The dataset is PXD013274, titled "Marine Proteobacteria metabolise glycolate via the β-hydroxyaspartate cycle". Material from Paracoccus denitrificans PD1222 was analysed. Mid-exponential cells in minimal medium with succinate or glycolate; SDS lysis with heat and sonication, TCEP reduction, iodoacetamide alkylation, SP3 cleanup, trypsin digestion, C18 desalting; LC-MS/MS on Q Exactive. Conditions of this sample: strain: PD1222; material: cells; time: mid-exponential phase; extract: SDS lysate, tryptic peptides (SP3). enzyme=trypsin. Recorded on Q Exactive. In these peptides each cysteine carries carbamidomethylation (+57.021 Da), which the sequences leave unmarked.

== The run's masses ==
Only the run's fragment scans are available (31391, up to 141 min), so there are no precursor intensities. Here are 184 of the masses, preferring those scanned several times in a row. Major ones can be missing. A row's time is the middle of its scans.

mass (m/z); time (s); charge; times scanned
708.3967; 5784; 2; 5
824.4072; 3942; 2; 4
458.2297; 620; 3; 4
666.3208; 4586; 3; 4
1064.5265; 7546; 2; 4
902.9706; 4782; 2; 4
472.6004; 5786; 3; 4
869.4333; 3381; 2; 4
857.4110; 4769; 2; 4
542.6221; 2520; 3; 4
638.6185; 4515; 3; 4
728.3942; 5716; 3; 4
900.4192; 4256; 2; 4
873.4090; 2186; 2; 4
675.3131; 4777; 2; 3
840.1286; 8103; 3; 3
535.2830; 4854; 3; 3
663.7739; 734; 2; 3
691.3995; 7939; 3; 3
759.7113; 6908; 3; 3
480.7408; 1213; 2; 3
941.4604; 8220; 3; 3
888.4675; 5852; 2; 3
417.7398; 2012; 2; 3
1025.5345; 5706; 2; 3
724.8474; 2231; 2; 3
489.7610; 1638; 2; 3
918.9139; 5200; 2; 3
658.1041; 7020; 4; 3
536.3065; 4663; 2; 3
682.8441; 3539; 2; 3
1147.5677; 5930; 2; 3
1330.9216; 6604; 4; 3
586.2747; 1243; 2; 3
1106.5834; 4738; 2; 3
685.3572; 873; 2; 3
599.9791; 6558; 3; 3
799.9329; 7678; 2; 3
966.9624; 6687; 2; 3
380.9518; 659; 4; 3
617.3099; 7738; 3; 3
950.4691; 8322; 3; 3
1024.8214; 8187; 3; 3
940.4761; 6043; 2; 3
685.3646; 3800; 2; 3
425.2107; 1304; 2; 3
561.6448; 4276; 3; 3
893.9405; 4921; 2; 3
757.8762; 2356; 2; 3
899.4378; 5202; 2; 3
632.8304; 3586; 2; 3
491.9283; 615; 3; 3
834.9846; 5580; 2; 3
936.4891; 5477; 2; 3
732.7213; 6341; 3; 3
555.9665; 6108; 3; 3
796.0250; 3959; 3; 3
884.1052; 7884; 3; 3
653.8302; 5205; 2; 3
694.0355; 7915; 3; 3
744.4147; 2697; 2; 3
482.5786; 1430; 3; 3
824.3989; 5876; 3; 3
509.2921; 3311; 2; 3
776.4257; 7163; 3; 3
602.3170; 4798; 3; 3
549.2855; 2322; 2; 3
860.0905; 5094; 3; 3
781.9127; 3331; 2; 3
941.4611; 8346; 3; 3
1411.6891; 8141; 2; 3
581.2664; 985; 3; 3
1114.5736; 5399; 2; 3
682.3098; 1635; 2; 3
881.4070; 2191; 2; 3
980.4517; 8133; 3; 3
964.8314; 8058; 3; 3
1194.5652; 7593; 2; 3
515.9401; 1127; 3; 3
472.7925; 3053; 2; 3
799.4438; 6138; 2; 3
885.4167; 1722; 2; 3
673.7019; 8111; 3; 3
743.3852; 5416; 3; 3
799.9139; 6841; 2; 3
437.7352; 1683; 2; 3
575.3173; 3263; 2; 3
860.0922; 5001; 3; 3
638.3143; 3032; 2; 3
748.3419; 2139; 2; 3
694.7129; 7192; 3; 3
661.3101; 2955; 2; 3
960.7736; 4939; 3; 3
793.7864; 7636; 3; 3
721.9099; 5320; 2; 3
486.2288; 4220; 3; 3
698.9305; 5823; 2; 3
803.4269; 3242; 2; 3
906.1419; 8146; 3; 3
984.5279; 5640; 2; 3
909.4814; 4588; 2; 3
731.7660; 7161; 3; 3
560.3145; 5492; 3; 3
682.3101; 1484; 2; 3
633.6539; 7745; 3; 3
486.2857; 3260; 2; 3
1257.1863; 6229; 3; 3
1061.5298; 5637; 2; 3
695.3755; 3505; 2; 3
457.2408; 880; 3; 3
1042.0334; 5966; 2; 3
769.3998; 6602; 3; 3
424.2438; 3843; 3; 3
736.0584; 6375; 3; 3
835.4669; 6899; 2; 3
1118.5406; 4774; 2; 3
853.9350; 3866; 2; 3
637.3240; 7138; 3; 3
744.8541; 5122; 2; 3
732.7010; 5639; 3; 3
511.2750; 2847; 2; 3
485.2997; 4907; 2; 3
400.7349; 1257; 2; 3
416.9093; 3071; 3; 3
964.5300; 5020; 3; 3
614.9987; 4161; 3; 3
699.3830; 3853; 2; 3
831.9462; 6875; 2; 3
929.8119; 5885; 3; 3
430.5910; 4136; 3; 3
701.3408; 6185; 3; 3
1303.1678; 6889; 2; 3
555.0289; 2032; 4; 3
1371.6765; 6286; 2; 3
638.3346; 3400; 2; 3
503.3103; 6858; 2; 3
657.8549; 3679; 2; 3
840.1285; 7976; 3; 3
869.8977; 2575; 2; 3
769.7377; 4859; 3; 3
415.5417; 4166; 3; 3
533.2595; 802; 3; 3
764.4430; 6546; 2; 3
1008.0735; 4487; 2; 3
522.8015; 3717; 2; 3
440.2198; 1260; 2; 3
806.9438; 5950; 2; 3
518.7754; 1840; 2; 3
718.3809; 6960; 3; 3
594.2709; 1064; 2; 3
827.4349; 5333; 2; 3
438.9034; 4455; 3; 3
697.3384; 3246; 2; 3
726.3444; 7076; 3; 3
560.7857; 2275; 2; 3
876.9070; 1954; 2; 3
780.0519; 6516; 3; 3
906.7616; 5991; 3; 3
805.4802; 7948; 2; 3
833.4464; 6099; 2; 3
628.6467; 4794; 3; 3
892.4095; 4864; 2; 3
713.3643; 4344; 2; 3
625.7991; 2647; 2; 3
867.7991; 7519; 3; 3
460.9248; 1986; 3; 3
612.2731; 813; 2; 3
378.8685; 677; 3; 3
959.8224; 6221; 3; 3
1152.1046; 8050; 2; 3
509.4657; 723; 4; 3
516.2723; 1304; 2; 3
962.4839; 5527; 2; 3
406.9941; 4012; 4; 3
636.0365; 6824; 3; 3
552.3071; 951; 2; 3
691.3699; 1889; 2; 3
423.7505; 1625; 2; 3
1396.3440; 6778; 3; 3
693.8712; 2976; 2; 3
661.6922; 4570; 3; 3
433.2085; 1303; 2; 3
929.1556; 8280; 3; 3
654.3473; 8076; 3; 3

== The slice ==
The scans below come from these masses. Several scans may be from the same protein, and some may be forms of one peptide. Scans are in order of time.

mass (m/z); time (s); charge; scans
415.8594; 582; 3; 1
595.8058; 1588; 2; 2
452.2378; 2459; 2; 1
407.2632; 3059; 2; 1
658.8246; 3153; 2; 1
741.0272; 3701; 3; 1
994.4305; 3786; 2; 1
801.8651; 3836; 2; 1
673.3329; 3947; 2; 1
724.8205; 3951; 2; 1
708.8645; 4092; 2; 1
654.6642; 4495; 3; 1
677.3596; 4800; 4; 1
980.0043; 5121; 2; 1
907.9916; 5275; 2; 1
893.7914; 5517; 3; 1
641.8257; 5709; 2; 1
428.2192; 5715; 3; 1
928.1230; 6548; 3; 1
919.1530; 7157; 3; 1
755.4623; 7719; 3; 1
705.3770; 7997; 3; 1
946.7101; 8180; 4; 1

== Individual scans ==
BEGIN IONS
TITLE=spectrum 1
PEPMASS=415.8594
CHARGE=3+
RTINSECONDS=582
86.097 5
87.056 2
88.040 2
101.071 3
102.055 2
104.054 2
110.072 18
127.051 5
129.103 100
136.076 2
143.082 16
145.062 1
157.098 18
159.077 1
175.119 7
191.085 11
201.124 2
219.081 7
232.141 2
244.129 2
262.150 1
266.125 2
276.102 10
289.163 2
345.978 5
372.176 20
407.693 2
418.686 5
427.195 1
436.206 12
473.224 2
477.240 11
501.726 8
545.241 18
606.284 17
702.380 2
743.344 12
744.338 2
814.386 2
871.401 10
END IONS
Matches:
1. GVSMGAHESQSR, near certain
Protein: Metal-dependent carboxypeptidase (Pden_3700, A1B8C3)
Marked peaks:
  175.119 y1
  262.150 y2
  477.240 y4
  606.284 y5
  743.344 y6
  372.176 y6++
  814.386 y7
  407.693 y7++
  871.401 y8
  436.206 y8++
  501.726 y9++
  545.241 y10++
  157.098 b2
  244.129 b3
  427.195 y8-H2O++
  129.103 a2
  191.085 int SM-CO
  219.081 int SM
  266.125 int GAH
  276.102 int SMG
  101.071 Imm-Q
  102.055 Imm-E
  104.054 Imm-M
  110.072 Imm-H

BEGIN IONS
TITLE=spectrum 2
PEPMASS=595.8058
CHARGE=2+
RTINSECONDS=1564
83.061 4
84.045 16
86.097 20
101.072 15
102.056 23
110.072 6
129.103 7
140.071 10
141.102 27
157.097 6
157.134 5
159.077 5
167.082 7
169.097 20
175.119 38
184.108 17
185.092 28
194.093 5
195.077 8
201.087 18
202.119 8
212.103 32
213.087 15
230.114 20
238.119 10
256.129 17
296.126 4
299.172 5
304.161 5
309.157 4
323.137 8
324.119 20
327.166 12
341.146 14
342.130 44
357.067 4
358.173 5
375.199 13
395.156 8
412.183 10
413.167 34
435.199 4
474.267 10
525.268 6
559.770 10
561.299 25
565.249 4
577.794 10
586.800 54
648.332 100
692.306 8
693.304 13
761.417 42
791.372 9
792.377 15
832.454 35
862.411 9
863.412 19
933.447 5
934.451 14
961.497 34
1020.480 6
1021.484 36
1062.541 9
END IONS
Matches:
1. QTEALSSVAER, near certain
Protein: Metal-dependent carboxypeptidase (Pden_3700, A1B8C3)
Marked peaks:
  175.119 y1
  304.161 y2
  375.199 y3
  474.267 y4
  561.299 y5
  648.332 y6
  761.417 y7
  832.454 y8
  961.497 y9
  1062.541 y10
  230.114 b2
  358.173 y3-NH3
  212.103 b2-H2O
  213.087 b2-NH3
  341.146 b3-H2O
  342.130 b3-NH3
  412.183 b4-H2O
  413.167 b4-NH3
  525.268 b5-H2O
  101.072 a1
  202.119 a2
  586.800 prec-H2O++
  201.087 int EA
  84.045 Imm-E-H2O
  86.097 Imm-L/I
  102.056 Imm-E

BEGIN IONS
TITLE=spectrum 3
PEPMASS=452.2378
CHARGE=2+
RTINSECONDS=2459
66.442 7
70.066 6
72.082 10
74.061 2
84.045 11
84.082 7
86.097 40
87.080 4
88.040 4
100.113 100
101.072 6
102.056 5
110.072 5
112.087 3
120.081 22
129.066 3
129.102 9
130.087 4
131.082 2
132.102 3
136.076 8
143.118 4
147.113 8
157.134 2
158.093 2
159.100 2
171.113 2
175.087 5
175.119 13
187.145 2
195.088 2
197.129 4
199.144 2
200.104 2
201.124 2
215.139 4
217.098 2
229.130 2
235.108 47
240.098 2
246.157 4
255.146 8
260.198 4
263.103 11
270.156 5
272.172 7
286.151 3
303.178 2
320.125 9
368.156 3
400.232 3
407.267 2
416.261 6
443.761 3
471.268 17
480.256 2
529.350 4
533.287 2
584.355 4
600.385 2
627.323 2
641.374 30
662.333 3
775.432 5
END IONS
Matches:
1. DFGLAQPR, near certain
Protein: 4-hydroxythreonine-4-phosphate dehydrogenase (pdxA, A1B0G5)
Marked peaks:
  175.119 y1
  272.172 y2
  400.232 y3
  471.268 y4
  584.355 y5
  641.374 y6
  263.103 b2
  320.125 b3
  158.093 y1-NH3
  255.146 y2-NH3
  88.040 a1
  235.108 a2
  143.118 int GL-CO
  171.113 int GL
  200.104 int AQ
  70.066 Imm-P
  84.045 Imm-Q-NH3
  86.097 Imm-L/I
  101.072 Imm-Q
  112.087 Imm-R-NH3
  120.081 Imm-F

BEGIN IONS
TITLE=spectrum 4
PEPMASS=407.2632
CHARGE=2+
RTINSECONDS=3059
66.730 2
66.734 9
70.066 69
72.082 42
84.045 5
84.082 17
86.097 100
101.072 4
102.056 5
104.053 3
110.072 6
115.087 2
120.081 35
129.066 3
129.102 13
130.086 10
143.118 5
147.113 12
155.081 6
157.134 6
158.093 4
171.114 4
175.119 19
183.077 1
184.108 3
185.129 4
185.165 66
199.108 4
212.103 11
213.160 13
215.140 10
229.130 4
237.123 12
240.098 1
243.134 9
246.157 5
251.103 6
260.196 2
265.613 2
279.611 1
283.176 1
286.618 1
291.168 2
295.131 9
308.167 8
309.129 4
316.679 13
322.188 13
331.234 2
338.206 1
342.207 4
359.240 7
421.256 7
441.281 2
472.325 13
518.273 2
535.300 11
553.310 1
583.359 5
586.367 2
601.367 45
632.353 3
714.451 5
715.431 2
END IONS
Matches:
1. VIELIAR, near certain
Protein: Metal-dependent carboxypeptidase (Pden_3700, A1B8C3)
Marked peaks:
  175.119 y1
  246.157 y2
  359.240 y3
  472.325 y4
  601.367 y5
  714.451 y6
  213.160 b2
  342.207 b3
  158.093 y1-NH3
  229.130 y2-NH3
  583.359 y5-H2O
  185.165 a2
  157.134 int IA-CO
  185.129 int IA
  215.140 int IE-CO
  243.134 int IE
  72.082 Imm-V
  84.045 Imm-E-H2O
  86.097 Imm-L/I
  102.056 Imm-E

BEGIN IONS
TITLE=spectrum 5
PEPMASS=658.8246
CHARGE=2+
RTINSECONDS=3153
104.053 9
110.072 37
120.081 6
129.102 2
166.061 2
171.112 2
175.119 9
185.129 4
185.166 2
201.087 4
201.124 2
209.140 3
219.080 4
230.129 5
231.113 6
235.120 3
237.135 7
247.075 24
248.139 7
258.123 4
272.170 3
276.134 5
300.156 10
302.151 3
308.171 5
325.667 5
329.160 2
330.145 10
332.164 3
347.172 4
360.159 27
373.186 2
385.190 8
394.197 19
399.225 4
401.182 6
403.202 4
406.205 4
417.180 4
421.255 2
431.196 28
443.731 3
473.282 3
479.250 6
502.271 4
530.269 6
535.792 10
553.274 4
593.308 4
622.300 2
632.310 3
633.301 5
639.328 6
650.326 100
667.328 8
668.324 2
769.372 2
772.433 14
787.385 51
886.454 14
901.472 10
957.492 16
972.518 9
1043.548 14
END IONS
Matches:
1. MDIAVHPFSSGR, near certain
Protein: Metal-dependent carboxypeptidase (Pden_3700, A1B8C3)
Marked peaks:
  175.119 y1
  406.205 y4
  553.274 y5
  650.326 y6
  325.667 y6++
  787.385 y7
  394.197 y7++
  886.454 y8
  443.731 y8++
  957.492 y9
  479.250 y9++
  535.792 y10++
  593.308 y11++
  247.075 b2
  360.159 b3
  431.196 b4
  530.269 b5
  667.328 b6
  632.310 y6-H2O
  633.301 y6-NH3
  769.372 y7-H2O
  385.190 y7-H2O++
  219.080 a2
  332.164 a3
  403.202 a4
  502.271 a5
  639.328 a6
  171.112 int AV
  185.129 int IA
  209.140 int VH-CO
  235.120 int HP
  237.135 int VH
  300.156 int DIA
  308.171 int AVH
  399.225 int DIAV
  421.255 int IAVH
  104.053 Imm-M
  110.072 Imm-H
  120.081 Imm-F

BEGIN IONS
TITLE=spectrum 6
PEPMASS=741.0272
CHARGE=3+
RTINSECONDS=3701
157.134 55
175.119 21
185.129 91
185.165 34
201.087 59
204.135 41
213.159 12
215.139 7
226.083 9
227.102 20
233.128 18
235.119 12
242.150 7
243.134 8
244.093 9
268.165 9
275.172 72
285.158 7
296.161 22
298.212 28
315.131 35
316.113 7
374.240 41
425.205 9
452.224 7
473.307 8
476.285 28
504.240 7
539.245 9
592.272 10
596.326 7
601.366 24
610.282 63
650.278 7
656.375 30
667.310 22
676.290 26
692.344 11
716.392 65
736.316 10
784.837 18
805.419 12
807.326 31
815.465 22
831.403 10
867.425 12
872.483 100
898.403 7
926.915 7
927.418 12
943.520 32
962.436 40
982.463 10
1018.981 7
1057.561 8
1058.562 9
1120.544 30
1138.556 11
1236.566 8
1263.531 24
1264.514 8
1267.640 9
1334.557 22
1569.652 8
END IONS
Matches:
1. LAIAGLNPHAGENGVMGDEEAR, near certain
Protein: 4-hydroxythreonine-4-phosphate dehydrogenase (pdxA, A1B0G5)
Marked peaks:
  175.119 y1
  504.240 y4
  676.290 y6
  807.326 y7
  539.245 y10++
  1263.531 y12
  1334.557 y13
  736.316 y14++
  784.837 y15++
  898.403 y17++
  926.915 y18++
  962.436 y19++
  1018.981 y20++
  185.129 b2
  298.212 b3
  157.134 a2
  242.150 int IAG
  285.158 int GLN
  927.418 y18++ 13C

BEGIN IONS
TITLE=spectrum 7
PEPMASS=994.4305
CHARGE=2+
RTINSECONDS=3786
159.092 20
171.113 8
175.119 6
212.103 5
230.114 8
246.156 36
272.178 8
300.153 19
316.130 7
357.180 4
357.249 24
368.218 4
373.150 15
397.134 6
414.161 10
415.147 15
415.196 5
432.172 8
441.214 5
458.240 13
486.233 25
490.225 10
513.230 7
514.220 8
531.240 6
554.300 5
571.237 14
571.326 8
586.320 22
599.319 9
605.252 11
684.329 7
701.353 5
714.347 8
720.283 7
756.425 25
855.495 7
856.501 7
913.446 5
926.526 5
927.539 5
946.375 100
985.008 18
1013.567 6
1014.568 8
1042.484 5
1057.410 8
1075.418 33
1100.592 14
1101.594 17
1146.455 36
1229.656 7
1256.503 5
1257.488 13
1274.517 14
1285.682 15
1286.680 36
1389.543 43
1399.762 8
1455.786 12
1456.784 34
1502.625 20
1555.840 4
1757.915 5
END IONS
Matches:
1. LGEWLDQAEPEDDEDAR, near certain
Protein: Metal-dependent carboxypeptidase (Pden_3700, A1B8C3)
Marked peaks:
  175.119 y1
  246.156 y2
  490.225 y4
  605.252 y5
  720.283 y6
  946.375 y8
  1075.418 y9
  1146.455 y10
  1274.517 y11
  1389.543 y12
  1502.625 y13
  171.113 b2
  300.153 b3
  486.233 b4
  599.319 b5
  714.347 b6
  913.446 b8
  1042.484 b9
  1057.410 y9-H2O
  1256.503 y11-H2O
  1257.488 y11-NH3
  458.240 a4
  571.326 a5
  316.130 int EW
  357.180 int LDQ
  373.150 int GEW
  415.196 int WLD
  159.092 Imm-W
Probably co-isolated: QTSDVGLGQSSAVGIGGDPIK, charge 2, m/z 993.51; its peaks: b2 230.114, y3 357.249, b4 432.172, b5 531.240, y6 586.320, y8 756.425, y9 855.495, y10 926.526, y11 1013.567, y12 1100.592, y14 1285.682, y16 1455.786

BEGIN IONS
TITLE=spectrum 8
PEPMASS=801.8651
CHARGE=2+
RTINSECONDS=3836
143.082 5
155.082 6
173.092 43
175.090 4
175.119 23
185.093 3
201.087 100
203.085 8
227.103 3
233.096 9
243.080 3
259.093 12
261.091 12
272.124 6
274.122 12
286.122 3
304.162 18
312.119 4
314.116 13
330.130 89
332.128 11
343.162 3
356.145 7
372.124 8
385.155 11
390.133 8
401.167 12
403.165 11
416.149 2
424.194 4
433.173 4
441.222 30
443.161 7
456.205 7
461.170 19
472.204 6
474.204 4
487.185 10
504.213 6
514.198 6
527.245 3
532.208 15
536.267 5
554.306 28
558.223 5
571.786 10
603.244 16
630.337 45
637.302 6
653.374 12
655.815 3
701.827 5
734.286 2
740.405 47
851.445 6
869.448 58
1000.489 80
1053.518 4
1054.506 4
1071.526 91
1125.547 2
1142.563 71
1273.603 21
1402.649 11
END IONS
Matches:
1. AEEMAAMESVLHER, near certain
Protein: Metal-dependent carboxypeptidase (Pden_3700, A1B8C3)
Marked peaks:
  175.119 y1
  304.162 y2
  441.222 y3
  554.306 y4
  653.374 y5
  740.405 y6
  869.448 y7
  1000.489 y8
  1071.526 y9
  536.267 y9++
  1142.563 y10
  571.786 y10++
  1273.603 y11
  637.302 y11++
  1402.649 y12
  701.827 y12++
  201.087 b2
  330.130 b3
  461.170 b4
  532.208 b5
  603.244 b6
  734.286 b7
  424.194 y3-NH3
  851.445 y7-H2O
  1053.518 y9-H2O
  1054.506 y9-NH3
  1125.547 y10-NH3
  312.119 b3-H2O
  443.161 b4-H2O
  514.198 b5-H2O
  173.092 a2
  433.173 a4
  504.213 a5
  143.082 int AA
  175.090 int MA-CO
  203.085 int MA
  233.096 int EM-CO
  243.080 int EM-H2O
  259.093 int EE
  261.091 int EM
  274.122 int MAA
  314.116 int EMA-H2O
  332.128 int EMA
  372.124 int EEM-H2O
  390.133 int EEM
  403.165 int EMAA

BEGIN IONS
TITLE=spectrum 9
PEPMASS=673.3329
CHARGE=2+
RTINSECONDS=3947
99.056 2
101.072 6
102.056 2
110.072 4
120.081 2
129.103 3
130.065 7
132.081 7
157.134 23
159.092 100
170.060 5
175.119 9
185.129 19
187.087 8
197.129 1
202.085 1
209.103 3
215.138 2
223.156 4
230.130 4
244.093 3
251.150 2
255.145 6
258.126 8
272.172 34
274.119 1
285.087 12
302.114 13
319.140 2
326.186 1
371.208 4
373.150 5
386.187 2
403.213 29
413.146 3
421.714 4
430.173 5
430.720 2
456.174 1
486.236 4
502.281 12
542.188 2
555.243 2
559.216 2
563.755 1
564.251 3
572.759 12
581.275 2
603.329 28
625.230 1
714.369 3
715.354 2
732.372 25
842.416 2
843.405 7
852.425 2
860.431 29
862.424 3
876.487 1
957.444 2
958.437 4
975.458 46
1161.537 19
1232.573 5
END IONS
Matches:
1. LAWDQETVMPR, near certain
Protein: Metal-dependent carboxypeptidase (Pden_3700, A1B8C3)
Marked peaks:
  175.119 y1
  272.172 y2
  403.213 y3
  502.281 y4
  603.329 y5
  732.372 y6
  860.431 y7
  430.720 y7++
  975.458 y8
  1161.537 y9
  581.275 y9++
  1232.573 y10
  185.129 b2
  371.208 b3
  486.236 b4
  255.145 y2-NH3
  386.187 y3-NH3
  842.416 y7-H2O
  843.405 y7-NH3
  421.714 y7-H2O++
  957.444 y8-H2O
  958.437 y8-NH3
  572.759 y9-NH3++
  157.134 a2
  230.130 int AW-CO
  244.093 int DQ
  258.126 int AW
  274.119 int WD-CO
  302.114 int WD
  373.150 int AWD
  430.173 int WDQ
  559.216 int WDQE
  101.072 Imm-Q
  102.056 Imm-E
  159.092 Imm-W

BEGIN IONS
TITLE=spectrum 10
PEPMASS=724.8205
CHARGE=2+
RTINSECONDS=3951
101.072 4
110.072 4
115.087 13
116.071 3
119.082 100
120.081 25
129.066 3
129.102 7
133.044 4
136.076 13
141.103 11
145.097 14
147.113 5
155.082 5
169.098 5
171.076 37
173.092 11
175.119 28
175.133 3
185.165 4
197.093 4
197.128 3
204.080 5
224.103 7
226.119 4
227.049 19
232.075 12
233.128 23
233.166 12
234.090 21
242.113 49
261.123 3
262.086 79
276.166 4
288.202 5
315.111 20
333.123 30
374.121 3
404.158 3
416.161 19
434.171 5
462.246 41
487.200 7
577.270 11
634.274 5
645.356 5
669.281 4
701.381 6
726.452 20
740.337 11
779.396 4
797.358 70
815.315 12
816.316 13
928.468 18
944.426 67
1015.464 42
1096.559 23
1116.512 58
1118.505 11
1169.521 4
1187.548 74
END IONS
Matches:
1. TCATAFGYDWTR, near certain
Protein: Metal-dependent carboxypeptidase (Pden_3700, A1B8C3)
Marked peaks:
  175.119 y1
  276.166 y2
  462.246 y3
  577.270 y4
  740.337 y5
  797.358 y6
  944.426 y7
  1015.464 y8
  1116.512 y9
  1187.548 y10
  262.086 b2
  333.123 b3
  434.171 b4
  315.111 b3-H2O
  416.161 b4-H2O
  487.200 b5-H2O
  234.090 a2
  145.097 int AT-CO
  155.082 int AT-H2O
  173.092 int AT
  204.080 int CA-CO
  232.075 int CA
  404.158 int CATA
  120.081 Imm-F
  133.044 Imm-C(cam)
  136.076 Imm-Y

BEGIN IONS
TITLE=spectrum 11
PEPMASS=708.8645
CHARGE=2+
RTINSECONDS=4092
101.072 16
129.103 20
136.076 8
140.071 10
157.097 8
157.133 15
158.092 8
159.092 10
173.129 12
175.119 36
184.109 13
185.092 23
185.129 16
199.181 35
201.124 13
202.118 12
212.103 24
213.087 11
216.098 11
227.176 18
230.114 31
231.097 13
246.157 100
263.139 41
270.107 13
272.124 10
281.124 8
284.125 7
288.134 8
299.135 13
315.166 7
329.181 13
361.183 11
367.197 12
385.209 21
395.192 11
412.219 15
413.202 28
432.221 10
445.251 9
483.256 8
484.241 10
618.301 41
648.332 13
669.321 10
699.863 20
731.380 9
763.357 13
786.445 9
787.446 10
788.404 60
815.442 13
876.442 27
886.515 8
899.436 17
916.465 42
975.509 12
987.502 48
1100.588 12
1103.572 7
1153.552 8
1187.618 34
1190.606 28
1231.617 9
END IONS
Matches:
1. QTSLAQGIWADAR, near certain
Protein: Metal-dependent carboxypeptidase (Pden_3700, A1B8C3)
Marked peaks:
  175.119 y1
  246.157 y2
  361.183 y3
  432.221 y4
  618.301 y5
  731.380 y6
  788.404 y7
  916.465 y8
  987.502 y9
  1100.588 y10
  1187.618 y11
  230.114 b2
  158.092 y1-NH3
  899.436 y8-NH3
  212.103 b2-H2O
  213.087 b2-NH3
  299.135 b3-H2O
  412.219 b4-H2O
  413.202 b4-NH3
  483.256 b5-H2O
  484.241 b5-NH3
  669.321 b7-NH3
  101.072 a1
  202.118 a2
  699.863 prec-H2O++
  157.133 int LA-CO
  173.129 int SL-CO
  185.129 int LA
  201.124 int SL
  159.092 Imm-W

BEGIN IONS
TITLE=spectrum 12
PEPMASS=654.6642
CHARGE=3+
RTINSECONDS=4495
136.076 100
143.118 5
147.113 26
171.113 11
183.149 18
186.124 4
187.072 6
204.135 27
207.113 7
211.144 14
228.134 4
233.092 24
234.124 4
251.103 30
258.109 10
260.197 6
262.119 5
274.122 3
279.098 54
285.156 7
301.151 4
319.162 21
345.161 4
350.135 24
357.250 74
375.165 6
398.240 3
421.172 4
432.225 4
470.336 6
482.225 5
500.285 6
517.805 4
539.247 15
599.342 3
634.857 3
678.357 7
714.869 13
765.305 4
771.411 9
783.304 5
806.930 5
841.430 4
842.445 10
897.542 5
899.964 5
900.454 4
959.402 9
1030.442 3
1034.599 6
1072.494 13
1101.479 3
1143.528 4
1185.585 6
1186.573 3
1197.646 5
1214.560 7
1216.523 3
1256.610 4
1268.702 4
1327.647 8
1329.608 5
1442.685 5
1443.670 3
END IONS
Matches:
1. YDAALCAYHDQALIPIK, near certain
Protein: 4-hydroxythreonine-4-phosphate dehydrogenase (pdxA, A1B0G5)
Marked peaks:
  147.113 y1
  260.197 y2
  357.250 y3
  470.336 y4
  897.542 y8
  1034.599 y9
  517.805 y9++
  599.342 y10++
  1268.702 y11
  634.857 y11++
  714.869 y12++
  771.411 y13++
  806.930 y14++
  842.445 y15++
  899.964 y16++
  279.098 b2
  350.135 b3
  421.172 b4
  251.103 a2
  183.149 int IP-CO
  187.072 int DA
  211.144 int IP
  258.109 int DAA
  274.122 int LC
  345.161 int ALC
  136.076 Imm-Y

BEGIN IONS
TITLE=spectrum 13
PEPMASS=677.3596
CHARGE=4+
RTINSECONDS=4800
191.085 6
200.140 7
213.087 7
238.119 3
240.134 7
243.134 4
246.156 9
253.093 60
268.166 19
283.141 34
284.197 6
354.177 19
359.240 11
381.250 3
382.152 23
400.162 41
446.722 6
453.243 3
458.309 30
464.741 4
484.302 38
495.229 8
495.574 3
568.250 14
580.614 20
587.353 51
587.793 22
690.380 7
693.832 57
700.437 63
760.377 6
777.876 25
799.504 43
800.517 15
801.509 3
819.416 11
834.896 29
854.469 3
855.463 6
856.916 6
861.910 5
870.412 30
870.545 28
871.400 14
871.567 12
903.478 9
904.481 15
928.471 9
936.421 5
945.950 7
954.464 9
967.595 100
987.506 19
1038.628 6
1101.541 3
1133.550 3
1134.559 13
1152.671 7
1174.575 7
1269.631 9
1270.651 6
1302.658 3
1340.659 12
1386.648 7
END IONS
Matches:
1. HDFPAPARPGQPDPANAPAVIEVIAR, near certain
Protein: 4-hydroxythreonine-4-phosphate dehydrogenase (pdxA, A1B0G5)
Marked peaks:
  246.156 y2
  359.240 y3
  458.309 y4
  587.353 y5
  700.437 y6
  799.504 y7
  870.545 y8
  967.595 y9
  484.302 y9++
  1038.628 y10
  1152.671 y11
  253.093 b2
  400.162 b3
  568.250 b5
  446.722 b8++
  1174.575 b11
  587.793 b11++
  1386.648 b13
  693.832 b13++
  777.876 b15++
  834.896 b16++
  870.412 b17++
  580.614 b17+++
  954.464 b19++
  382.152 b3-H2O
  861.910 b17-NH3++
  945.950 b19-NH3++
  213.087 int PD
  240.134 int APA
  243.134 int IE
  268.166 int PAV
  283.141 int PGQ
  284.197 int AVI
  354.177 int PANA
  381.250 int PAVI

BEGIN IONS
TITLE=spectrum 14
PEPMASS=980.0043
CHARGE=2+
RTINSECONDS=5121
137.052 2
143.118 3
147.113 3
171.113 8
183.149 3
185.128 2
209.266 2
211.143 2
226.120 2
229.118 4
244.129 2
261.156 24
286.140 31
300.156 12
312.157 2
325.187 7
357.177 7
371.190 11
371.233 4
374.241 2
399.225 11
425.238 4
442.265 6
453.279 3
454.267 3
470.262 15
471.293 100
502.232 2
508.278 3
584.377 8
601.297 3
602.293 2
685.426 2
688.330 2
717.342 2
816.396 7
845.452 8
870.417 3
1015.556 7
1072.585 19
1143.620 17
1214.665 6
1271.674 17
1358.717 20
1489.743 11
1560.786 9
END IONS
Matches:
1. AVDLAMSGAAGGICTLPINK, near certain
Protein: 4-hydroxythreonine-4-phosphate dehydrogenase (pdxA, A1B0G5)
Marked peaks:
  147.113 y1
  261.156 y2
  374.241 y3
  471.293 y4
  584.377 y5
  685.426 y6
  845.452 y7
  1015.556 y9
  1072.585 y10
  1143.620 y11
  1214.665 y12
  1271.674 y13
  1358.717 y14
  1489.743 y15
  1560.786 y16
  171.113 b2
  286.140 b3
  399.225 b4
  470.262 b5
  601.297 b6
  688.330 b7
  816.396 b9
  244.129 y2-NH3
  453.279 y4-H2O
  454.267 y4-NH3
  143.118 a2
  442.265 a5
  183.149 int LP-CO
  185.128 int LA
  211.143 int LP
  229.118 int DL
  300.156 int DLA
  325.187 int PIN

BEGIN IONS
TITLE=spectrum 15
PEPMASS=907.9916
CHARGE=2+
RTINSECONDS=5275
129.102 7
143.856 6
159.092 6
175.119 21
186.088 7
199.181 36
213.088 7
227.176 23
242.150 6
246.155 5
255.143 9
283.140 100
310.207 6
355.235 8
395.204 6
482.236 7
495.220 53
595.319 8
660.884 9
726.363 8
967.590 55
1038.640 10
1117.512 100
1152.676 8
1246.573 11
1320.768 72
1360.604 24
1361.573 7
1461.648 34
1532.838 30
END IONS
Against scan 13, this peptide measures about 891.44 Da lighter. The peaks in common include scan 13's y2, y9, y10 and y11. Moved by the same mass: scan 13's b11 to 283.140 (b3 here), b13 to 495.220 (b5 here).
Matches:
1. PGQPDPANAPAVIEVIAR, very likely
Protein: 4-hydroxythreonine-4-phosphate dehydrogenase (pdxA, A1B0G5)
Marked peaks:
  175.119 y1
  246.155 y2
  967.590 y9
  1038.640 y10
  1152.676 y11
  1320.768 y13
  660.884 y13++
  1532.838 y15
  283.140 b3
  495.220 b5
  255.143 a3
  186.088 int GQ
  213.088 int PD

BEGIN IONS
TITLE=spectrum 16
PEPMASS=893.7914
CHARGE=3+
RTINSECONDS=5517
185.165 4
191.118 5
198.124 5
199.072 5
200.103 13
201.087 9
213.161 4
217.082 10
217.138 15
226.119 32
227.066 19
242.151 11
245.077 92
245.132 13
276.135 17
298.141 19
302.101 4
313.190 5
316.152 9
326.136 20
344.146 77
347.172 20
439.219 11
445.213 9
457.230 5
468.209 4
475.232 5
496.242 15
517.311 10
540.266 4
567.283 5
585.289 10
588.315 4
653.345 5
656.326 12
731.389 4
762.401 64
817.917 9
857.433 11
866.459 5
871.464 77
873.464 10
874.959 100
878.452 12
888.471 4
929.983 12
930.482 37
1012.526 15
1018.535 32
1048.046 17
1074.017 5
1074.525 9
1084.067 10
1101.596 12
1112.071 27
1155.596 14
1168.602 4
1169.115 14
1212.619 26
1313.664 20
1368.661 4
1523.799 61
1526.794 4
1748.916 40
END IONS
Matches:
1. EDVLGAAFQPQPLTGHFPQETQLR, near certain
Protein: Metal-dependent carboxypeptidase (Pden_3700, A1B8C3)
Marked peaks:
  517.311 y4
  871.464 y7
  1018.535 y8
  1155.596 y9
  1212.619 y10
  1313.664 y11
  1523.799 y13
  762.401 y13++
  1748.916 y15
  874.959 y15++
  1012.526 y17++
  1048.046 y18++
  1112.071 y20++
  245.077 b2
  344.146 b3
  457.230 b4
  585.289 b6
  656.326 b7
  817.917 y14-NH3++
  929.983 y16-H2O++
  930.482 y16-NH3++
  227.066 b2-H2O
  326.136 b3-H2O
  439.219 b4-H2O
  496.242 b5-H2O
  567.283 b6-H2O
  217.082 a2
  316.152 a3
  185.165 int VL-CO
  198.124 int QP-CO
  200.103 int GAA
  213.161 int VL
  226.119 int QP
  242.151 int QL
  276.135 int FQ
  313.190 int LGAA
  347.172 int AFQ
  653.345 int PLTGHF

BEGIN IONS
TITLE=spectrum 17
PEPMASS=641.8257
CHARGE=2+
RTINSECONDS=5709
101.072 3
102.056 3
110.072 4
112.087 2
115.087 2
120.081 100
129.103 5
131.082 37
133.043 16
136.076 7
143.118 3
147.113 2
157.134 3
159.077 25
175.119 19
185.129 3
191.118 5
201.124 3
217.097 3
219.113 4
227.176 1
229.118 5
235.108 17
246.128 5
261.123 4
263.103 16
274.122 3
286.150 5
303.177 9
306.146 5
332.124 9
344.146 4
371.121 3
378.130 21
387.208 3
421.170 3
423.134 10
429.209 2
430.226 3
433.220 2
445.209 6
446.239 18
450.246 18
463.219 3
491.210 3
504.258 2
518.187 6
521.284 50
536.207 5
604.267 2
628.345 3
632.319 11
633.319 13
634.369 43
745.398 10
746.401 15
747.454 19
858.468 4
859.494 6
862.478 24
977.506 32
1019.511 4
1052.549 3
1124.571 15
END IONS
Matches:
1. SAFDDLLAFQR, near certain
Protein: Metal-dependent carboxypeptidase (Pden_3700, A1B8C3)
Marked peaks:
  175.119 y1
  303.177 y2
  450.246 y3
  521.284 y4
  634.369 y5
  747.454 y6
  862.478 y7
  977.506 y8
  1124.571 y9
  159.077 b2
  306.146 b3
  421.170 b4
  286.150 y2-NH3
  433.220 y3-NH3
  504.258 y4-NH3
  518.187 b5-H2O
  131.082 a2
  633.319 prec-NH3++
  157.134 int LA-CO
  185.129 int LA
  191.118 int AF-CO
  201.124 int DL-CO
  219.113 int AF
  227.176 int LL
  229.118 int DL
  344.146 int DDL
  378.130 int FDD
  101.072 Imm-Q
  112.087 Imm-R-NH3
  120.081 Imm-F
Probably co-isolated: DFCILWPSSR, charge 2, m/z 640.81; its peaks: b2 263.103, b3 423.134, y4 446.239, y5 632.319, y6 745.398

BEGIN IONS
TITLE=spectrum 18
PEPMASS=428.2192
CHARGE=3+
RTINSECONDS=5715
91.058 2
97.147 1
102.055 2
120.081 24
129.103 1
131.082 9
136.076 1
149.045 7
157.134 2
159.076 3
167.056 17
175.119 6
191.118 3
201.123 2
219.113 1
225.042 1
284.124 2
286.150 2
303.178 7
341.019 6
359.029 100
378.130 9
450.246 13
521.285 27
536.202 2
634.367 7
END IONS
The same neutral mass as scan 17, at another charge and at about the same time. Recurring here: scan 17's b2, y1, y2, y3, y4 and y5.
Matches:
1. SAFDDLLAFQR, near certain
Protein: Metal-dependent carboxypeptidase (Pden_3700, A1B8C3)
Marked peaks:
  175.119 y1
  303.178 y2
  450.246 y3
  521.285 y4
  634.367 y5
  159.076 b2
  536.202 b5
  286.150 y2-NH3
  131.082 a2
  378.130 int FDD
  120.081 Imm-F

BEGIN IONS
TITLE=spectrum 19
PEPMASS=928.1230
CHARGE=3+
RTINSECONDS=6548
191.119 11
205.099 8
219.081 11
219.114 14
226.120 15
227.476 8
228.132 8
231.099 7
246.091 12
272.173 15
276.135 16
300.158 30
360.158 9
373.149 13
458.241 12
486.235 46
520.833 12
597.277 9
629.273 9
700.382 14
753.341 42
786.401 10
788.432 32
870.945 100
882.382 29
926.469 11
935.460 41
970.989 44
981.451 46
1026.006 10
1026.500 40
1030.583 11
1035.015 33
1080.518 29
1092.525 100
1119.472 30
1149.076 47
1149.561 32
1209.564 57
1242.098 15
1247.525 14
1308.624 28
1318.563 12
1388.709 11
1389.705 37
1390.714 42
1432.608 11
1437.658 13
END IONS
Matches:
1. LGEWLDQAEPEDDEDARVIELIAR, very likely
Protein: Metal-dependent carboxypeptidase (Pden_3700, A1B8C3)
Marked peaks:
  520.833 y9++
  700.382 y12++
  870.945 y15++
  935.460 y16++
  970.989 y17++
  1035.015 y18++
  1092.525 y19++
  1149.076 y20++
  1242.098 y21++
  300.158 b3
  486.235 b4
  926.469 y16-H2O++
  1026.006 y18-H2O++
  1026.500 y18-NH3++
  458.241 a4
  373.149 int GEW
Probably co-isolated: GMETEVEVVEGMQFDR, charge 2, m/z 928.41; its peaks: y6 753.341, y7 882.382, y8 981.451, y9 1080.518, y10 1209.564, y11 1308.624

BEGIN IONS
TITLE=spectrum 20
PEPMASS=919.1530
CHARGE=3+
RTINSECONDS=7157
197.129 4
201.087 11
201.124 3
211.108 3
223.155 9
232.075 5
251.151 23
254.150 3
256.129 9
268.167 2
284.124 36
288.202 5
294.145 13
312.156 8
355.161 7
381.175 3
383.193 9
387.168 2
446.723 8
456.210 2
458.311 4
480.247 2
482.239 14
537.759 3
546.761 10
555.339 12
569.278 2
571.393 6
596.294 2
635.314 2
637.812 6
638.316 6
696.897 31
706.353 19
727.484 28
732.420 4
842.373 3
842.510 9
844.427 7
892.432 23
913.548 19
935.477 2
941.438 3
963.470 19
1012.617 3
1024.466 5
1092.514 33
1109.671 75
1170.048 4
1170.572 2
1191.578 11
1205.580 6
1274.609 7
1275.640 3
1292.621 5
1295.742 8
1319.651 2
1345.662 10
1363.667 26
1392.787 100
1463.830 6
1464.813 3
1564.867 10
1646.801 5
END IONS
Matches:
1. HLPEGTAWAEVTAPGEPVADGVLAVLR, near certain
Protein: 4-hydroxythreonine-4-phosphate dehydrogenase (pdxA, A1B0G5)
Marked peaks:
  288.202 y2
  458.311 y4
  571.393 y5
  727.484 y7
  842.510 y8
  913.548 y9
  1012.617 y10
  1109.671 y11
  555.339 y11++
  1295.742 y13
  1392.787 y14
  696.897 y14++
  1463.830 y15
  732.420 y15++
  1564.867 y16
  251.151 b2
  635.314 b6
  706.353 b7
  892.432 b8
  446.723 b8++
  963.470 b9
  482.239 b9++
  1092.514 b10
  546.761 b10++
  1191.578 b11
  596.294 b11++
  1292.621 b12
  1363.667 b13
  537.759 b10-H2O++
  1274.609 b12-H2O
  637.812 b12-H2O++
  1345.662 b13-H2O
  223.155 a2
  935.477 a9
  197.129 int PV
  201.087 int AE
  201.124 int VT
  268.167 int PVA
  284.124 int PEG
  355.161 int APGE
  381.175 int PGEP
  383.193 int GEPV
  387.168 int WAE
  456.210 int PEGTA
  480.247 int PGEPV
  638.316 b12-H2O++ 13C

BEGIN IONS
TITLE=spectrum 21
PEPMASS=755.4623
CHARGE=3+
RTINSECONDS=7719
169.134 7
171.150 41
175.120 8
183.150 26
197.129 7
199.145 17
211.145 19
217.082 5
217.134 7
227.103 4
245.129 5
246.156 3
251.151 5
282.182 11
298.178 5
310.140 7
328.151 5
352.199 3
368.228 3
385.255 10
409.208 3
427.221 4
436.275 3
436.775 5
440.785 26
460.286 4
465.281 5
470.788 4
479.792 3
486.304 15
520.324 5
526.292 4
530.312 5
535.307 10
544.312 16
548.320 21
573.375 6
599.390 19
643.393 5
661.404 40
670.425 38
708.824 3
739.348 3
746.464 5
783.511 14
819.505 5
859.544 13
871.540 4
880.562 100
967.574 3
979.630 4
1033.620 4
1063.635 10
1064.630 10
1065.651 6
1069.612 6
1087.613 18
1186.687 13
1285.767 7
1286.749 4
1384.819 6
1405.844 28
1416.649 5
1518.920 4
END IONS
Matches:
1. VVPVTIHIPLSEVPLALTPLR, near certain
Protein: 4-hydroxythreonine-4-phosphate dehydrogenase (pdxA, A1B0G5)
Marked peaks:
  175.120 y1
  385.255 y3
  486.304 y4
  599.390 y5
  670.425 y6
  783.511 y7
  880.562 y8
  440.785 y8++
  979.630 y9
  1405.844 y13
  1518.920 y14
  1033.620 y19++
  199.145 b2
  746.464 b7
  859.544 b8
  1285.767 b12
  1384.819 b13
  368.228 y3-NH3
  171.150 a2
  169.134 int VP-CO
  183.150 int IP-CO
  197.129 int VP
  211.145 int IP
  217.082 int SE
  251.151 int IH
  282.182 int PLA
  298.178 int PVT
  352.199 int TIH
  427.221 int PLSE
  465.281 int TIHI
  526.292 int PLSEV
  548.320 int PVTIH
  661.404 int PVTIHI

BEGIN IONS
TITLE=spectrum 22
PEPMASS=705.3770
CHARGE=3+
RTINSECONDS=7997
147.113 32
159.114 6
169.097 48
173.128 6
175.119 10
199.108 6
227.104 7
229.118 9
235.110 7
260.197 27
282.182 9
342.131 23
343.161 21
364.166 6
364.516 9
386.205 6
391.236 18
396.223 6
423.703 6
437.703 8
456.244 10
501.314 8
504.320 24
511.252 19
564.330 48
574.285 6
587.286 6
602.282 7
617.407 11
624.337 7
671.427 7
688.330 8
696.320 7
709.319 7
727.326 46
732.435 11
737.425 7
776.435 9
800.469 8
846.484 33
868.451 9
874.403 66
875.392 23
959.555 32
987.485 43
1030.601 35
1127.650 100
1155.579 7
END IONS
Matches:
1. AKDAPEDFLPALNDILMLK, near certain
Protein: Metal-dependent carboxypeptidase (Pden_3700, A1B8C3)
Marked peaks:
  147.113 y1
  260.197 y2
  391.236 y3
  504.320 y4
  617.407 y5
  732.435 y6
  846.484 y7
  959.555 y8
  1030.601 y9
  1127.650 y10
  564.330 y10++
  386.205 b4
  727.326 b7
  364.166 b7++
  874.403 b8
  437.703 b8++
  987.485 b9
  1155.579 b11
  709.319 b7-H2O
  169.097 int AP
  199.108 int PE-CO
  227.104 int PE
  229.118 int DI
  282.182 int LPA
  342.131 int PED
  343.161 int LND
  396.223 int PALN
  456.244 int LNDI
  511.252 int PALND
  602.282 int PEDFL
  624.337 int PALNDI

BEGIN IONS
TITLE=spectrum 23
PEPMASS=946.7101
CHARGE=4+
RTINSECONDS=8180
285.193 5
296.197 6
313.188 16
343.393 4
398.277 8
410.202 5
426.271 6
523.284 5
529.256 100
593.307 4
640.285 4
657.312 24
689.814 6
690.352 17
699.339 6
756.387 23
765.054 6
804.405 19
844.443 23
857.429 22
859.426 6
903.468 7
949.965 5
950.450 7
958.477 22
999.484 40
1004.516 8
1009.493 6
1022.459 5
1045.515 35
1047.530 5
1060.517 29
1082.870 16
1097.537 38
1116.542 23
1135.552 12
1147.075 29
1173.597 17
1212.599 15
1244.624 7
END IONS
Matches:
1. GAGFGFPGHTEYLAHLAGDVPVVMMLASTTVQPPCR, very likely
Protein: 4-hydroxythreonine-4-phosphate dehydrogenase (pdxA, A1B0G5)
Marked peaks:
  529.256 y4
  657.312 y5
  756.387 y6
  857.429 y7
  958.477 y8
  1045.515 y9
  1116.542 y10
  999.484 b20++
  1097.537 b22++
  1147.075 b23++
  765.054 b23+++
  1212.599 b24++
  640.285 y5-NH3
  296.197 int VPV

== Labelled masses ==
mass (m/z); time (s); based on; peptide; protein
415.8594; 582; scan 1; GVSMGAHESQSR; Metal-dependent carboxypeptidase (A1B8C3)
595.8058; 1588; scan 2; QTEALSSVAER; Metal-dependent carboxypeptidase (A1B8C3)
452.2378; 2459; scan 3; DFGLAQPR; pdxA
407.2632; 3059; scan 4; VIELIAR; Metal-dependent carboxypeptidase (A1B8C3)
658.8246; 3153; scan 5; MDIAVHPFSSGR; Metal-dependent carboxypeptidase (A1B8C3)
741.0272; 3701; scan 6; LAIAGLNPHAGENGVMGDEEAR; pdxA
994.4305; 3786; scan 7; LGEWLDQAEPEDDEDAR; Metal-dependent carboxypeptidase (A1B8C3)
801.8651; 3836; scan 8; AEEMAAMESVLHER; Metal-dependent carboxypeptidase (A1B8C3)
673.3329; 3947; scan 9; LAWDQETVMPR; Metal-dependent carboxypeptidase (A1B8C3)
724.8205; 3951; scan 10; TCATAFGYDWTR; Metal-dependent carboxypeptidase (A1B8C3)
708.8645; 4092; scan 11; QTSLAQGIWADAR; Metal-dependent carboxypeptidase (A1B8C3)
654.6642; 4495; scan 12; YDAALCAYHDQALIPIK; pdxA
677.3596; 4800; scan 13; HDFPAPARPGQPDPANAPAVIEVIAR; pdxA
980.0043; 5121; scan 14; AVDLAMSGAAGGICTLPINK; pdxA
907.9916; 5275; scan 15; PGQPDPANAPAVIEVIAR; pdxA
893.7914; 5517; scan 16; EDVLGAAFQPQPLTGHFPQETQLR; Metal-dependent carboxypeptidase (A1B8C3)
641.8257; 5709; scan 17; SAFDDLLAFQR; Metal-dependent carboxypeptidase (A1B8C3)
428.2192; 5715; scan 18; SAFDDLLAFQR; Metal-dependent carboxypeptidase (A1B8C3)
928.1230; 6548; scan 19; LGEWLDQAEPEDDEDARVIELIAR; Metal-dependent carboxypeptidase (A1B8C3)
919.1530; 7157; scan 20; HLPEGTAWAEVTAPGEPVADGVLAVLR; pdxA
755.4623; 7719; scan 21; VVPVTIHIPLSEVPLALTPLR; pdxA
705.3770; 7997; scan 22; AKDAPEDFLPALNDILMLK; Metal-dependent carboxypeptidase (A1B8C3)
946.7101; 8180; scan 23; GAGFGFPGHTEYLAHLAGDVPVVMMLASTTVQPPCR; pdxA

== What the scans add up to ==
- Scans 1, 2, 4, 5, 7, 8, 9, 10, 11, 16, 17, 18, 19 and 22: 13 peptides of Metal-dependent carboxypeptidase (Pden_3700, A1B8C3). These scans cover residues 2-34, 41-54, 60-83, 102-133, 179-202, 206-217, 220-231 and 278-289 of its 490 residues.
- Scans 3, 6, 12, 13, 14, 15, 20, 21 and 23: 9 peptides of 4-hydroxythreonine-4-phosphate dehydrogenase (pdxA, A1B0G5). These scans cover residues 40-112, 118-174, 189-218 and 252-268 of its 322 residues.